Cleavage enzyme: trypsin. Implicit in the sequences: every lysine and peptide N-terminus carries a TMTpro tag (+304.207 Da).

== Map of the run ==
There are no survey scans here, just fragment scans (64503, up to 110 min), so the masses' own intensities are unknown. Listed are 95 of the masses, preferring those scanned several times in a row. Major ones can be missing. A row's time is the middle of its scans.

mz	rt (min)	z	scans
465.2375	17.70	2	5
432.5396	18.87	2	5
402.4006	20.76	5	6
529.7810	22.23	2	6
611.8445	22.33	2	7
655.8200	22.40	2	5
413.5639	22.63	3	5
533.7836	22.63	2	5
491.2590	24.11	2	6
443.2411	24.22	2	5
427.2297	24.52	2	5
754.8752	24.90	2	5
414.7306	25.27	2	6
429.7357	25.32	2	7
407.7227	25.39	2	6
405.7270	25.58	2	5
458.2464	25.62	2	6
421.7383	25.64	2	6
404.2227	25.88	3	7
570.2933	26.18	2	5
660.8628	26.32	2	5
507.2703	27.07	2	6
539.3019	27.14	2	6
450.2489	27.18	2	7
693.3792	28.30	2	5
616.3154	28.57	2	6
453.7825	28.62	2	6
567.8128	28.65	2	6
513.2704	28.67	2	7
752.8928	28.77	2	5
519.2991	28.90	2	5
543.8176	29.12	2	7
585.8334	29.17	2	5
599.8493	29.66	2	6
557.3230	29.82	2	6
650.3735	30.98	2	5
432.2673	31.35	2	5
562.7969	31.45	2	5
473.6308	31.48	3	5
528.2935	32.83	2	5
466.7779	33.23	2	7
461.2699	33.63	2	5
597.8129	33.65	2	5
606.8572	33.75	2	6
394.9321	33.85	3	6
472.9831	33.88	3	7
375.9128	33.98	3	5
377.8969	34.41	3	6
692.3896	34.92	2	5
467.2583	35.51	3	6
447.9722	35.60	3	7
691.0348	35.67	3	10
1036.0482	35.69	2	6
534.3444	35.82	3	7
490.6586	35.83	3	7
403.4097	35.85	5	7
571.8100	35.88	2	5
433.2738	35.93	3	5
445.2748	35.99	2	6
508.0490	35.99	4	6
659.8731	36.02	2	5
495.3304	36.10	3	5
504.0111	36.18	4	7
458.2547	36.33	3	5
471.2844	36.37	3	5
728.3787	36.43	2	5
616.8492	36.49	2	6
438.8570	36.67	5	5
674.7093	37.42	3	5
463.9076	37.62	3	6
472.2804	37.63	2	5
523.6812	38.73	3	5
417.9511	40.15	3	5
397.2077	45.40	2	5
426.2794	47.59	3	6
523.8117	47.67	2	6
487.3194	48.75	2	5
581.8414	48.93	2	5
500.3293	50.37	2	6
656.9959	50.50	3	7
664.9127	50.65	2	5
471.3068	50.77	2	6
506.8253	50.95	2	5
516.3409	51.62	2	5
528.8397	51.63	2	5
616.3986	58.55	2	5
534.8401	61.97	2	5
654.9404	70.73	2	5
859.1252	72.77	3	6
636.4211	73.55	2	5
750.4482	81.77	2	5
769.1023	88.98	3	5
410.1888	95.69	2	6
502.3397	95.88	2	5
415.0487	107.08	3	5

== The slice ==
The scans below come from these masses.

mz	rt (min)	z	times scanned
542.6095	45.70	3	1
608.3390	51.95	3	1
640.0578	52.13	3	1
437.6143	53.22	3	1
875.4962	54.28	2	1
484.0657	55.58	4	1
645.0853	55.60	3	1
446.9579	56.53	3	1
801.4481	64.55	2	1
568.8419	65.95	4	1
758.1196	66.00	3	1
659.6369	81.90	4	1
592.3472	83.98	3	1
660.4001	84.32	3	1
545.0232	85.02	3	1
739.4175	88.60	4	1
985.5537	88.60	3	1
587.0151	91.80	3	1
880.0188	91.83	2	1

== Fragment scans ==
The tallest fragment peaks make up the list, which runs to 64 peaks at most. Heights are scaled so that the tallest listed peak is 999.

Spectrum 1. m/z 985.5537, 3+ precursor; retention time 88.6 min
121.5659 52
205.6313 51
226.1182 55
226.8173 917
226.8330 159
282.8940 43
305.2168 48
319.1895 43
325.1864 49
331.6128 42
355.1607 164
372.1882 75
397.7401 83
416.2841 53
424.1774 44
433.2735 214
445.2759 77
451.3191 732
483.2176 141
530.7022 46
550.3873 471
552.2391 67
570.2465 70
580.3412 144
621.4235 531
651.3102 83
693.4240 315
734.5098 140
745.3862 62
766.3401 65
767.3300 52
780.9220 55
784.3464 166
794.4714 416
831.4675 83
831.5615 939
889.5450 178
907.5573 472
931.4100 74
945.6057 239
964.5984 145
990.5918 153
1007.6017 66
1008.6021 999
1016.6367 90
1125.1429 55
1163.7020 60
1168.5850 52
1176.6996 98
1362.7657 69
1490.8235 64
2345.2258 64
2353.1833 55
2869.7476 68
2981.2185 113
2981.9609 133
Peak assignments: y1 +K = 451.3191, y2 +V = 550.3873, y3 +A = 621.4235, y4 +L = 734.5098, y5 +P = 831.5615, y5++ = 416.2841, y6 +N = 945.6057, y7 +A = 1016.6367, y8 +F = 1163.7020, b1 +Q = 433.2735, b2 +F = 580.3412, b3 +L = 693.4240, b4 +T = 794.4714, b5 +L = 907.5573, b6 +T = 1008.6021, b8 +PA = 1176.6996, b10 +GE = 1362.7657, b11 +Q = 1490.8235, b5-H2O = 889.5450, b6-H2O = 990.5918, int. PAG = 226.1182, int. NPL = 325.1864, int. PAGE = 355.1607, int. PAGEQ = 483.2176, whole tag = 305.2168
Sequences that fit:
* QFLTLTPAGEQSVDFANPLAVK (0.99)

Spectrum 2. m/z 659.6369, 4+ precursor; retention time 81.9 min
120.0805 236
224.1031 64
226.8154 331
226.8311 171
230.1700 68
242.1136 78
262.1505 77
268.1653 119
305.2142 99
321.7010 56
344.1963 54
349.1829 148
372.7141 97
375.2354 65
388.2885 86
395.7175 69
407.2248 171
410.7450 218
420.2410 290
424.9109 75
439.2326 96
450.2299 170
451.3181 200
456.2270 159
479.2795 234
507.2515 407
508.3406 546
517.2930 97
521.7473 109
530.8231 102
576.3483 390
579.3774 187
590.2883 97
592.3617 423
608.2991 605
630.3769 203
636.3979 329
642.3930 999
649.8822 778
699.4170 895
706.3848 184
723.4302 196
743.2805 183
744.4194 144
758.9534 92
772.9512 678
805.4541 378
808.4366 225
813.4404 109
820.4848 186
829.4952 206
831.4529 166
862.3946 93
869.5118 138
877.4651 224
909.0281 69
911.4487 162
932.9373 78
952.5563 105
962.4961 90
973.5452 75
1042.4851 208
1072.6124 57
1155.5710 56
Peak assignments: y1 +K = 451.3181, y2 +G = 508.3406, y3 +A = 579.3774, y4 +G = 636.3979, y5 +S = 723.4302, y6 +P = 820.4848, y6++ = 410.7450, b5++ = 576.3483, b6++ +F = 649.8822, b7++ +V = 699.4170, b8++ +F = 772.9512, b9++ +L = 829.4952, int. GPS-H2O = 224.1031, int. GPS = 242.1136, imm. F = 120.0805, whole tag = 305.2142
Sequences that fit:
* IDKGEFVFLTGPSGAGK (0.98)
Likely interfering peptide: DPLNSMM(+15.99)NIPAVLSR/3 at m/z 660.02, with y2 = 262.1505, y3 = 375.2354, b2 = 517.2930, b3 = 630.3769, y6 = 642.3930, b4 = 744.4194, b5 = 831.4529, b6 = 962.4961

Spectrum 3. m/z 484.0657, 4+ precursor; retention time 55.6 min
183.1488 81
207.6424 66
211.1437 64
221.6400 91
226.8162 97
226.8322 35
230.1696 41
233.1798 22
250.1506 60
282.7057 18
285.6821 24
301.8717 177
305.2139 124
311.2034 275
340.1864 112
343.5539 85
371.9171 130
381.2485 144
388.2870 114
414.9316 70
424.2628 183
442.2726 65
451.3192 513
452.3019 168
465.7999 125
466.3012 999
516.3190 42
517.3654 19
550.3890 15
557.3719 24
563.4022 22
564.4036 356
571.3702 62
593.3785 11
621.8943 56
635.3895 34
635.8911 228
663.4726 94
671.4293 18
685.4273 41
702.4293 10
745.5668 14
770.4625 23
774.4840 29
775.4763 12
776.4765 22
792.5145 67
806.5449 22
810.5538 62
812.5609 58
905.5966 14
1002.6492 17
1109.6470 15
Peak assignments: y1 +K = 451.3192, y2 +L = 564.4036, y2++ = 282.7057, y3 +V = 663.4726, y4 +E = 792.5145, y5 +L = 905.5966, y6 +P = 1002.6492, b1 +H = 442.2726, b1++ = 221.6400, b2++ +G = 250.1506, b3++ +K = 466.3012, b3+++ = 311.2034, b4+++ +P = 343.5539, b5++ +L = 571.3702, b5+++ = 381.2485, b6++ +E = 635.8911, b6+++ = 424.2628, b7++ +V = 685.4273, int. PL-CO = 183.1488, int. PL = 211.1437, int. PLE = 340.1864, whole tag = 305.2139
Sequences that fit:
* HGKPLEVLK (0.99)

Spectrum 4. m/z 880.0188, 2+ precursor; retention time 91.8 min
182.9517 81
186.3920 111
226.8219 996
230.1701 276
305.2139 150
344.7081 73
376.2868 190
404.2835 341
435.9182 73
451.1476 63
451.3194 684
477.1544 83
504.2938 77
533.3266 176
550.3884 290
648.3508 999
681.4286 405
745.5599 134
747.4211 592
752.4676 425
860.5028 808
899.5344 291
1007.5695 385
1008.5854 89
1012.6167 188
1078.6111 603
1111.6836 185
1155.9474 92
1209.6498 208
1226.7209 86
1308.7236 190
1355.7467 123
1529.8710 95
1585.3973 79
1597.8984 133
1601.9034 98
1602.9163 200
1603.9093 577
Peak assignments: y1 +K = 451.3194, y2 +V = 550.3884, y3 +M = 681.4286, y4 +A = 752.4676, y5 +F = 899.5344, y6 +L = 1012.6167, y7 +V = 1111.6836, y8 +D = 1226.7209, y9 +E = 1355.7467, b1 +V = 404.2835, b2 +E = 533.3266, b3 +D = 648.3508, b4 +V = 747.4211, b5 +L = 860.5028, b6 +F = 1007.5695, b7 +A = 1078.6111, b8 +M = 1209.6498, b9 +V = 1308.7236, a1 = 376.2868, whole tag = 305.2139
Sequences that fit:
* VEDVLFAMVK (0.99)

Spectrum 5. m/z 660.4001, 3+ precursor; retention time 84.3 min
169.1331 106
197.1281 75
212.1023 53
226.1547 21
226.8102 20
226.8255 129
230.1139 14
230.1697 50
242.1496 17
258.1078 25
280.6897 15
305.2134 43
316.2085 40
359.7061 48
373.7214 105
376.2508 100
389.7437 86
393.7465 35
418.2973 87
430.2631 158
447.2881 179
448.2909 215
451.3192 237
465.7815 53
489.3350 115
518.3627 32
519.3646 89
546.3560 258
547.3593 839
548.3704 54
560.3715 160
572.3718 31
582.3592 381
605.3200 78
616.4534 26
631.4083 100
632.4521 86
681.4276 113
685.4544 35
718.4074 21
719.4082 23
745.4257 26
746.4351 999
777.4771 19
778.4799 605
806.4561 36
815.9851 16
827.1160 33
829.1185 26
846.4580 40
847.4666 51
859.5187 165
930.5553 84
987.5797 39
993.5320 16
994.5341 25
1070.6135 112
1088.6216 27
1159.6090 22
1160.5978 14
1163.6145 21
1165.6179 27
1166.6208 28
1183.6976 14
Peak assignments: y1 +K = 451.3192, y2 +M = 582.3592, y3 +V = 681.4276, y4 +P = 778.4799, y4++ = 389.7437, b1 +I = 418.2973, b2 +A = 489.3350, b3 +A = 560.3715, b4 +A = 631.4083, b5 +D = 746.4351, b6 +I = 859.5187, b7 +A = 930.5553, b8 +G = 987.5797, b9 +T = 1088.6216, b9-H2O = 1070.6135, b10-H2O = 1183.6976, int. PV-CO = 169.1331, int. PV = 197.1281, int. AGT-H2O = 212.1023, int. AGT = 230.1139, int. IAG = 242.1496, int. AAD = 258.1078, whole tag = 305.2134
Sequences that fit:
* IAAADIAGTLPVMK (0.99)

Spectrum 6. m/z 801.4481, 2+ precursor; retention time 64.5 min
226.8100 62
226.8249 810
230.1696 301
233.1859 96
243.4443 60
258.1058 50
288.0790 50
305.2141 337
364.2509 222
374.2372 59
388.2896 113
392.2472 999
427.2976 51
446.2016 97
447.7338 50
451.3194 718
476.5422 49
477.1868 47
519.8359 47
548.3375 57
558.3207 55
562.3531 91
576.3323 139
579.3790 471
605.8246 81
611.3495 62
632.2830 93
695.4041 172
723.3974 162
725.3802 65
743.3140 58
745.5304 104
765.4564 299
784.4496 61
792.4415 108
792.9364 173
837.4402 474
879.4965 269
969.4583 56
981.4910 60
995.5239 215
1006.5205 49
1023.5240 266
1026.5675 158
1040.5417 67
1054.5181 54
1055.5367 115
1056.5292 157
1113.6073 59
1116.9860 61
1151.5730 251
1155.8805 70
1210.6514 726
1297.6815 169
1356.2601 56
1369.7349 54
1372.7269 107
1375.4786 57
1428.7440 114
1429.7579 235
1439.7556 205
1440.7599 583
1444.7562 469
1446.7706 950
Peak assignments: y1 +K = 451.3194, y2 +Q = 579.3790, y3 +W = 765.4564, y4 +N = 879.4965, y5 +F = 1026.5675, y6 +S = 1113.6073, y7 +P = 1210.6514, y7++ = 605.8246, b1 +S = 392.2472, b3 +PS = 576.3323, b4 +F = 723.3974, b5 +N = 837.4402, b6 +W = 1023.5240, b7 +Q = 1151.5730, y2-NH3 = 562.3531, b3-H2O = 558.3207, a1 = 364.2509, a3 = 548.3375, a4 = 695.4041, a6 = 995.5239, prec-H2O++ = 792.4415, prec-NH3++ = 792.9364, int. PSFN = 446.2016, int. PSFNW = 632.2830, whole tag = 305.2141
Sequences that fit:
* SPSFNWQK (0.99)

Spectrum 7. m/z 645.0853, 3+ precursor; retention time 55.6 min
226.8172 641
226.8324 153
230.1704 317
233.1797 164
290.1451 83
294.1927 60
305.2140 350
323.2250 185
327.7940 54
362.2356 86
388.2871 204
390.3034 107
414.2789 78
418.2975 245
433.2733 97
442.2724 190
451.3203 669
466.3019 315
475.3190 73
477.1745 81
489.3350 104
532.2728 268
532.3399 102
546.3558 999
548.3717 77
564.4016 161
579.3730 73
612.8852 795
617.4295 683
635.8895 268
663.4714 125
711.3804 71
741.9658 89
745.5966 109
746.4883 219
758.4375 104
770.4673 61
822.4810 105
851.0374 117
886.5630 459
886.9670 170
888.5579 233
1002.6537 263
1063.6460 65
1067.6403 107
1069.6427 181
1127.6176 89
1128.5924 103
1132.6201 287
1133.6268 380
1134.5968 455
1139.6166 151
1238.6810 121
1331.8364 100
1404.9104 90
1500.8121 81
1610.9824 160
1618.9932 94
Same neutral mass as scan 3, in a different charge state and at about the same time. Recurring here: that scan's b1, b3++, b6++, y1, y2, y3 and y6.
Peak assignments: y1 +K = 451.3203, y2 +L = 564.4016, y3 +V = 663.4714, y6 +PLE = 1002.6537, y8++ +GK = 746.4883, b1 +H = 442.2724, b3++ +GK = 466.3019, b6++ +PLE = 635.8895, b8++ +VL = 741.9658, a1 = 414.2789, whole tag = 305.2140
Sequences that fit:
* HGKPLEVLK (0.95)

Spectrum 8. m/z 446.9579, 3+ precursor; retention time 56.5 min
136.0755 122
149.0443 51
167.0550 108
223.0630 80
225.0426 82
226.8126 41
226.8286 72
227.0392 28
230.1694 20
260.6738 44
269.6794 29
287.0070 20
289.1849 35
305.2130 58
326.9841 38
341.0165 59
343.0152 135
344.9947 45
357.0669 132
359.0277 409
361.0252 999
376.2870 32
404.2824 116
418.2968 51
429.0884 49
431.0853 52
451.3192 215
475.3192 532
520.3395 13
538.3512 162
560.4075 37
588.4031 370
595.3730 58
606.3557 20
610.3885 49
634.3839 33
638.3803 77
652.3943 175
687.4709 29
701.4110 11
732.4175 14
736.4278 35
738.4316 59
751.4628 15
Peak assignments: y1 +K = 451.3192, y2 +S = 538.3512, y2++ = 269.6794, y3 +N = 652.3943, y4 +V = 751.4628, b1 +L = 418.2968, b2 +G = 475.3192, b3 +L = 588.4031, b4 +V = 687.4709, y2-H2O = 520.3395, y2-H2O++ = 260.6738, y3-H2O = 634.3839, a3 = 560.4075, whole tag = 305.2130
Sequences that fit:
* LGLVNSK (0.45)
* LGLNVSK (0.10)
* something else (0.45)

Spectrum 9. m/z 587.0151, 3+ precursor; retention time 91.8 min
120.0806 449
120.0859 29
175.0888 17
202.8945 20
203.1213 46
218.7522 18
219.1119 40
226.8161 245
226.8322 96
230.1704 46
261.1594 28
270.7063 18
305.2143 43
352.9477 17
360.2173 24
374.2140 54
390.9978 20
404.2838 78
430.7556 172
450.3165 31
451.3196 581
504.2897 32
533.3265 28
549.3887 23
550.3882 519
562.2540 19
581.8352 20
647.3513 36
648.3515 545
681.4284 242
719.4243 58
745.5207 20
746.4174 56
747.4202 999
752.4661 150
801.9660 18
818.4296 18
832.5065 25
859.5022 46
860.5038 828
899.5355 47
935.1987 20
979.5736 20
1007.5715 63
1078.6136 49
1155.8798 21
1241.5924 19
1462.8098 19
Same neutral mass as scan 4, at another charge and at about the same time. Recurring here: scan 4's b5, b6, b7, y1, y2, y3, y4 and y5.
Peak assignments: y1 +K = 451.3196, y2 +V = 550.3882, y3 +M = 681.4284, y4 +A = 752.4661, y5 +F = 899.5355, b1 +V = 404.2838, b2 +E = 533.3265, b3 +D = 648.3515, b4 +V = 747.4202, b5 +L = 860.5038, b6 +F = 1007.5715, b7 +A = 1078.6136, a4 = 719.4243, a5 = 832.5065, a6 = 979.5736, int. FA = 219.1119, int. LF = 261.1594, imm. F = 120.0806, whole tag = 305.2143
Sequences that fit:
* VEDVLFAMVK (0.99)

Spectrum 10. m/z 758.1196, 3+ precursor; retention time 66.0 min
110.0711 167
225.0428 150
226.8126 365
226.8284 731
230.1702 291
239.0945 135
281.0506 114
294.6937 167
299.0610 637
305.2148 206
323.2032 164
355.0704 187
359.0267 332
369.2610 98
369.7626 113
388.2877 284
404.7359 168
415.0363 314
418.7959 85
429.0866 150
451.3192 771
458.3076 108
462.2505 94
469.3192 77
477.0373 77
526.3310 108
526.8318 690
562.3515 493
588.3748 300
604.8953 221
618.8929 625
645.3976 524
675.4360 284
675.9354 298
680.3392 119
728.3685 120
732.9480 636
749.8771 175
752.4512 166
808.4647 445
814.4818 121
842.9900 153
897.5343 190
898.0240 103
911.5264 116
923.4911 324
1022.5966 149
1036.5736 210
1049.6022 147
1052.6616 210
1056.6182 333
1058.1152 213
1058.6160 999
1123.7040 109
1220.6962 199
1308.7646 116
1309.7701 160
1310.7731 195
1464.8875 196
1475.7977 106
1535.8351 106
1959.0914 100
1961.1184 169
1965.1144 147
Peak assignments: y1 +K = 451.3192, y2 +H = 588.3748, y2++ = 294.6937, y3 +G = 645.3976, y3++ = 323.2032, y4 +Y = 808.4647, y4++ = 404.7359, y5 +D = 923.4911, y5++ = 462.2505, y6 +L = 1036.5736, y8 +AL = 1220.6962, y11 +VTD = 1535.8351, b1++ +K = 369.2610, b2++ +V = 418.7959, b3++ +T = 469.3192, b4 +D = 1052.6616, b4++ = 526.8318, b5 +A = 1123.7040, b5++ = 562.3515, b6++ +L = 618.8929, b7++ +L = 675.4360, b8 +D = 1464.8875, b8++ = 732.9480, b9++ +Y = 814.4818, b10++ +G = 842.9900, b11++ +H = 911.5264, prec-NH3+++ = 752.4512, imm. H = 110.0711, whole tag = 305.2148, b7++ iso1 = 675.9354
Sequences that fit:
* KVTDALLDYGHK (0.99)

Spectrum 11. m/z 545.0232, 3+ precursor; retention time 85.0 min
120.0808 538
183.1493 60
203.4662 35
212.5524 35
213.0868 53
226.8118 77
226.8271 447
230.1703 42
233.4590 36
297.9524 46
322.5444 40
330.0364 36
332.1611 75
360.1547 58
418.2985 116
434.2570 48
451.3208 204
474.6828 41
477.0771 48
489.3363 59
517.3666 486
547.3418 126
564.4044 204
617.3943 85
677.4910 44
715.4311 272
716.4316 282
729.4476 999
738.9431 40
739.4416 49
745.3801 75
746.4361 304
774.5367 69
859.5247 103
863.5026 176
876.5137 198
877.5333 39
Peak assignments: y1 +K = 451.3208, y2 +L = 564.4044, y3 +L = 677.4910, y4 +P = 774.5367, b2 +AL = 489.3363, b4 +AG = 617.3943, b5 +E = 746.4361, b6 +L = 859.5247
Sequences that fit:
* ALAGELPLLK (0.98)

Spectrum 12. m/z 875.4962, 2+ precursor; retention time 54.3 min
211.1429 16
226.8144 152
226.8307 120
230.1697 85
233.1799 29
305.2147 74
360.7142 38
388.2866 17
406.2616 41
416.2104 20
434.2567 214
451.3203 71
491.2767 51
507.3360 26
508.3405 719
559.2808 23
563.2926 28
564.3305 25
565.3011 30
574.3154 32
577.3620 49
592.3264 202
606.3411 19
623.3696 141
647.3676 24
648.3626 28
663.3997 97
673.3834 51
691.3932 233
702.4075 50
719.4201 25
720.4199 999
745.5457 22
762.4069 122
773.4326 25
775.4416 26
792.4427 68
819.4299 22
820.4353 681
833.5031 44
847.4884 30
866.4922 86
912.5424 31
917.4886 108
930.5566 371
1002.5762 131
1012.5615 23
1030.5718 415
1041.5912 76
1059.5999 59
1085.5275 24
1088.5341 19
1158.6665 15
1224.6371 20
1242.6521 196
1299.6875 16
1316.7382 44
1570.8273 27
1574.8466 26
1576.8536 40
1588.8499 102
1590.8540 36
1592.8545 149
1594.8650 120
Peak assignments: y1 +K = 451.3203, y2 +G = 508.3405, y3 +N(+0.98) = 623.3696, y4 +P = 720.4199, y5 +L = 833.5031, y6 +P = 930.5566, y7 +E = 1059.5999, y8 +V = 1158.6665, y10 +GT = 1316.7382, b1 +E = 434.2567, b2 +G = 491.2767, b3 +T = 592.3264, b4 +V = 691.3932, b5 +E = 820.4353, b6 +P = 917.4886, b7 +L = 1030.5718, b9 +PN(+0.98) = 1242.6521, y3-NH3 = 606.3411, y4-H2O = 702.4075, y7-H2O = 1041.5912, b3-H2O = 574.3154, b4-H2O = 673.3834, b7-H2O = 1012.5615, b9-H2O = 1224.6371, a1 = 406.2616, a3 = 564.3305, a4 = 663.3997, a5 = 792.4427, a7 = 1002.5762, prec-H2O++ = 866.4922, int. PL = 211.1429, whole tag = 305.2147
Sequences that fit:
* EGTVEPLPN(+0.98)GK (0.99)

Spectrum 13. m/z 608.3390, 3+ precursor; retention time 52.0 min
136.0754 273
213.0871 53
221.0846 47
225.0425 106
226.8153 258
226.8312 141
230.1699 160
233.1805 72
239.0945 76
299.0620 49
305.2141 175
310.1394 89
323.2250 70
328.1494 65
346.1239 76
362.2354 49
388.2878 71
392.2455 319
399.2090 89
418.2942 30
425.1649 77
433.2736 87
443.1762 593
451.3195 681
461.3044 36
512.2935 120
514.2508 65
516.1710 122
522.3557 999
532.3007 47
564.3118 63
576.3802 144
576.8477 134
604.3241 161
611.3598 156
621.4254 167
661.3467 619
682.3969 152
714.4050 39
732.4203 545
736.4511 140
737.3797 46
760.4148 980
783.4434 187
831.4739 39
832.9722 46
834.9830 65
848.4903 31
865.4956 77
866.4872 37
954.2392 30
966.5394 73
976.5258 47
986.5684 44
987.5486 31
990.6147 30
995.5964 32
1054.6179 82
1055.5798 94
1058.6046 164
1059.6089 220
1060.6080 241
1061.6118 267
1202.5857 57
Peak assignments: y1 +K = 451.3195, y2 +A = 522.3557, y3 +V = 621.4254, y4 +D = 736.4511, y5 +E = 865.4956, y6 +T = 966.5394, y7++ +P = 532.3007, b1 +S = 392.2455, b3 +PD = 604.3241, b4 +G = 661.3467, b5 +V = 760.4148, b9 = 1202.5857, a2 = 461.3044, a5 = 732.4203, int. PD = 213.0871, int. PTE-H2O = 310.1394, int. PTE = 328.1494, int. TED = 346.1239, int. PTED = 443.1762, whole tag = 305.2141
Sequences that fit:
* SPDGVPTEDVAK (0.99)

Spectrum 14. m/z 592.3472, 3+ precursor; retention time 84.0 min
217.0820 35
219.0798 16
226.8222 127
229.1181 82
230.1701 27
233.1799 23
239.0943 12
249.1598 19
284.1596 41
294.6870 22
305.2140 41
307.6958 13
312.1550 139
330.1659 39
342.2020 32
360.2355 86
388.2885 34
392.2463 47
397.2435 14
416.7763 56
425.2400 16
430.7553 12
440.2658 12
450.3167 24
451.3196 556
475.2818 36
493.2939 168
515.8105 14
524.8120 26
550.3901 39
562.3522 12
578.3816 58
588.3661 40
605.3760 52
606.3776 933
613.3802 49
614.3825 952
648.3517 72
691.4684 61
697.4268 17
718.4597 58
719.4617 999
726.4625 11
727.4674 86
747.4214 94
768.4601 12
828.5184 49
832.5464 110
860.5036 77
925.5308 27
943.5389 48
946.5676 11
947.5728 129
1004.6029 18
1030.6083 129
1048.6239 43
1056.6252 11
Relative to scan 9, the neutral mass is about 16.00 Da heavier. Recurring here: that scan's b3, b4, b5, y1 and y2. Moved by the same mass: that scan's y3 to 697.4268, y4 to 768.4601.
Peak assignments: y1 +K = 451.3196, y2 +V = 550.3901, y3 +M(+15.99) = 697.4268, y4 +A = 768.4601, b3 +VED = 648.3517, b4 +V = 747.4214, b5 +L = 860.5036, whole tag = 305.2140
Sequences that fit:
* VEDVLFAM(+15.99)VK (0.90)
Likely interfering peptide: STLIIDTLYK/3 at m/z 592.36, with b2 = 493.2939, b3 = 606.3776, y2 = 614.3825, b4 = 719.4617, y3 = 727.4674, y4 = 828.5184, b5 = 832.5464, y5 = 943.5389, b6 = 947.5728, b7 = 1048.6239, y6 = 1056.6252

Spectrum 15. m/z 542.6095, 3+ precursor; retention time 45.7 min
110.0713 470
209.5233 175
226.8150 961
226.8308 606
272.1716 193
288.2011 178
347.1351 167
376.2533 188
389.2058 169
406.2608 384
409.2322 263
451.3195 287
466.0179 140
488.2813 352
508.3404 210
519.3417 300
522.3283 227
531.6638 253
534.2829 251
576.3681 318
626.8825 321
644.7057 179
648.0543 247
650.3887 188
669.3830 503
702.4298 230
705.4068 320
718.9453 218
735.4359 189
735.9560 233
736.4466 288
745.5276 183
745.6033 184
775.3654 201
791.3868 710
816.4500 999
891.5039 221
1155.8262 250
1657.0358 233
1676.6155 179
Peak assignments: y2 +LR = 288.2011, y4 +AE = 488.2813, b1 +T = 406.2608, b2 +L = 519.3417, b3 +G = 576.3681, b4 +E = 705.4068
Sequences that fit:
* TLGEM(+15.99)NGDAELR (0.99)

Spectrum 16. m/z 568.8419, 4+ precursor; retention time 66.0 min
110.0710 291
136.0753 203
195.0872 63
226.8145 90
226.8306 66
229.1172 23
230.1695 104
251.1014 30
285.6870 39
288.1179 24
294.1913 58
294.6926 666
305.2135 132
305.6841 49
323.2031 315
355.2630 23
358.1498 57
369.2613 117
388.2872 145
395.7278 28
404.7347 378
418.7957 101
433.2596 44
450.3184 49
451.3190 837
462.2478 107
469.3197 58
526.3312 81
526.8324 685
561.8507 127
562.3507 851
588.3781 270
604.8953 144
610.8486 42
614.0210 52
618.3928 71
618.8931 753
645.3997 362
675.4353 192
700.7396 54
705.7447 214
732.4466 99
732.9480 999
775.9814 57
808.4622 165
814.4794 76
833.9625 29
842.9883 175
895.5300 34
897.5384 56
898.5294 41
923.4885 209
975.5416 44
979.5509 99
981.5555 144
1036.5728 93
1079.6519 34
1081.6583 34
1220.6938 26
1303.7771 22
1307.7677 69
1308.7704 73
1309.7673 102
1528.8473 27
Same neutral mass as scan 10, in a different charge state and at about the same time. The peaks in common include that scan's y3, y3++, y4, y4++, y5, y5++, y6 and y8.
Peak assignments: y1 +K = 451.3190, y2 +H = 588.3781, y2++ = 294.6926, y3 +G = 645.3997, y3++ = 323.2031, y4 +Y = 808.4622, y4++ = 404.7347, y5 +D = 923.4885, y5++ = 462.2478, y6 +L = 1036.5728, y8 +AL = 1220.6938, y8++ = 610.8486, b1++ +K = 369.2613, b2++ +V = 418.7957, b3++ +T = 469.3197, b4++ +D = 526.8324, b5++ +A = 562.3507, b6++ +L = 618.8931, b7++ +L = 675.4353, b8++ +D = 732.9480, b9++ +Y = 814.4794, b10++ +G = 842.9883, int. GH = 195.0872, int. LD = 229.1172, int. TDA = 288.1179, int. YGH = 358.1498, imm. H = 110.0710, imm. Y = 136.0753, whole tag = 305.2135
Sequences that fit:
* KVTDALLDYGHK (0.99)

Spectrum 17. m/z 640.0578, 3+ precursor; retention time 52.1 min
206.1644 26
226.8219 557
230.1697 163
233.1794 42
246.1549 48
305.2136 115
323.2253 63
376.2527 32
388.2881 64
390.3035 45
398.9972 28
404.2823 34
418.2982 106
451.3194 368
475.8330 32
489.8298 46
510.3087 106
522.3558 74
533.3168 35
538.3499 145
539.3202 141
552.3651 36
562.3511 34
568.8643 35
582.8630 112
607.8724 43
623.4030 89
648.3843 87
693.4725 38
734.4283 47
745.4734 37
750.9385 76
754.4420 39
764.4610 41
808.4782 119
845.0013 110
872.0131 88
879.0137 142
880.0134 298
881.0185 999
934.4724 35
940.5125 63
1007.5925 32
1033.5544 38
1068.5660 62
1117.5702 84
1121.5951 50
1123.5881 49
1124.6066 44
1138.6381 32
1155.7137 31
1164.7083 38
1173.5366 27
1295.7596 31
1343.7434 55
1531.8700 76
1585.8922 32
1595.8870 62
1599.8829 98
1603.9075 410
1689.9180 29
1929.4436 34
Peak assignments: y1 +K = 451.3194, y2 +A = 522.3558, y3 +T = 623.4030, y4 +M = 754.4420, y6 +GE = 940.5125, y8 +GA = 1068.5660, y9++ +K = 750.9385, b1 +I = 418.2982, b4++ +KGA = 489.8298, b6 +GE = 1164.7083, b6++ = 582.8630, b7 +M = 1295.7596, b7++ = 648.3843, b9++ +TA = 734.4283, a1 = 390.3035, whole tag = 305.2136
Sequences that fit:
* IKGAGEMTAK (0.99)

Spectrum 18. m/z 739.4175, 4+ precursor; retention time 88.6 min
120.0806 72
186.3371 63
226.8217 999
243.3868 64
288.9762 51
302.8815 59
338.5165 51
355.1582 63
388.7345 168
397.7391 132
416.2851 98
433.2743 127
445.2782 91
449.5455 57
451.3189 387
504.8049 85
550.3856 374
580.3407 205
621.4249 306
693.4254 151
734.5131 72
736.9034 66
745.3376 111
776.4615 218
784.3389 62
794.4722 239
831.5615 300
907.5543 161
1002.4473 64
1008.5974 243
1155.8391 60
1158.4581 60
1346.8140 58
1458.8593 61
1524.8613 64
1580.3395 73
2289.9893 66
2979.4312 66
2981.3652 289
Same neutral mass as scan 1, at another charge and at about the same time. The peaks in common include scan 1's b5, b6, y1, y2, y3, y4, y5 and y5++.
Peak assignments: y1 +K = 451.3189, y2 +V = 550.3856, y3 +A = 621.4249, y4 +L = 734.5131, y5 +P = 831.5615, y5++ = 416.2851, b1 +Q = 433.2743, b2 +F = 580.3407, b3 +L = 693.4254, b4 +T = 794.4722, b5 +L = 907.5543, b6 +T = 1008.5974, b4-H2O = 776.4615, int. PAGE = 355.1582, imm. F = 120.0806
Sequences that fit:
* QFLTLTPAGEQSVDFANPLAVK (0.99)

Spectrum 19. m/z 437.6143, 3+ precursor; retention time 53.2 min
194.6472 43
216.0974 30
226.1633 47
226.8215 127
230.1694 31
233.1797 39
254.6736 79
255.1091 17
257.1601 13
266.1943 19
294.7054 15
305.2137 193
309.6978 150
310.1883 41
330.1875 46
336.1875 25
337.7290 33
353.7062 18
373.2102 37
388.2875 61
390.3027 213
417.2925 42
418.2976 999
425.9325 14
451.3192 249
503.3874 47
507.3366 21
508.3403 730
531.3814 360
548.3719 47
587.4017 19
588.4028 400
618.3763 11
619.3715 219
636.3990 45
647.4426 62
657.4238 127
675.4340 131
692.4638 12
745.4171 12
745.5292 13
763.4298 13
Peak assignments: y1 +K = 451.3192, y1++ = 226.1633, y2 +G = 508.3403, y2++ = 254.6736, y3 +Q = 636.3990, b1 +L = 418.2976, b2 +I = 531.3814, b3 +G = 588.4028, b4 +S = 675.4340, y3-NH3 = 619.3715, y3-NH3++ = 310.1883, y4-NH3++ = 353.7062, y5-NH3 = 763.4298, b4-H2O = 657.4238, a1 = 390.3027, a2 = 503.3874, a4 = 647.4426, int. SQ = 216.0974, whole tag = 305.2137
Sequences that fit:
* LIGSQGK (0.99)

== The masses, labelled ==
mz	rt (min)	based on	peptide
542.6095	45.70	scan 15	TLGEM(+15.99)NGDAELR
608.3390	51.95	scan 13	SPDGVPTEDVAK
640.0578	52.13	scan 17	IKGAGEMTAK
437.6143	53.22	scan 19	LIGSQGK
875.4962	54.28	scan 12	EGTVEPLPN(+0.98)GK
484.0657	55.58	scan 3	HGKPLEVLK
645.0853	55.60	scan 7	HGKPLEVLK
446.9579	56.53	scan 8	LGLVNSK (only a guess)
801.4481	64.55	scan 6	SPSFNWQK
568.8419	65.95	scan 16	KVTDALLDYGHK
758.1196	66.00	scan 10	KVTDALLDYGHK
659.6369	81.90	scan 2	IDKGEFVFLTGPSGAGK
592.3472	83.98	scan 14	VEDVLFAM(+15.99)VK
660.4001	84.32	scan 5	IAAADIAGTLPVMK
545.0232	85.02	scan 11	ALAGELPLLK
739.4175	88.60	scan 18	QFLTLTPAGEQSVDFANPLAVK
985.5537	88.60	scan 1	QFLTLTPAGEQSVDFANPLAVK
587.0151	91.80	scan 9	VEDVLFAMVK
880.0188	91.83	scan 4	VEDVLFAMVK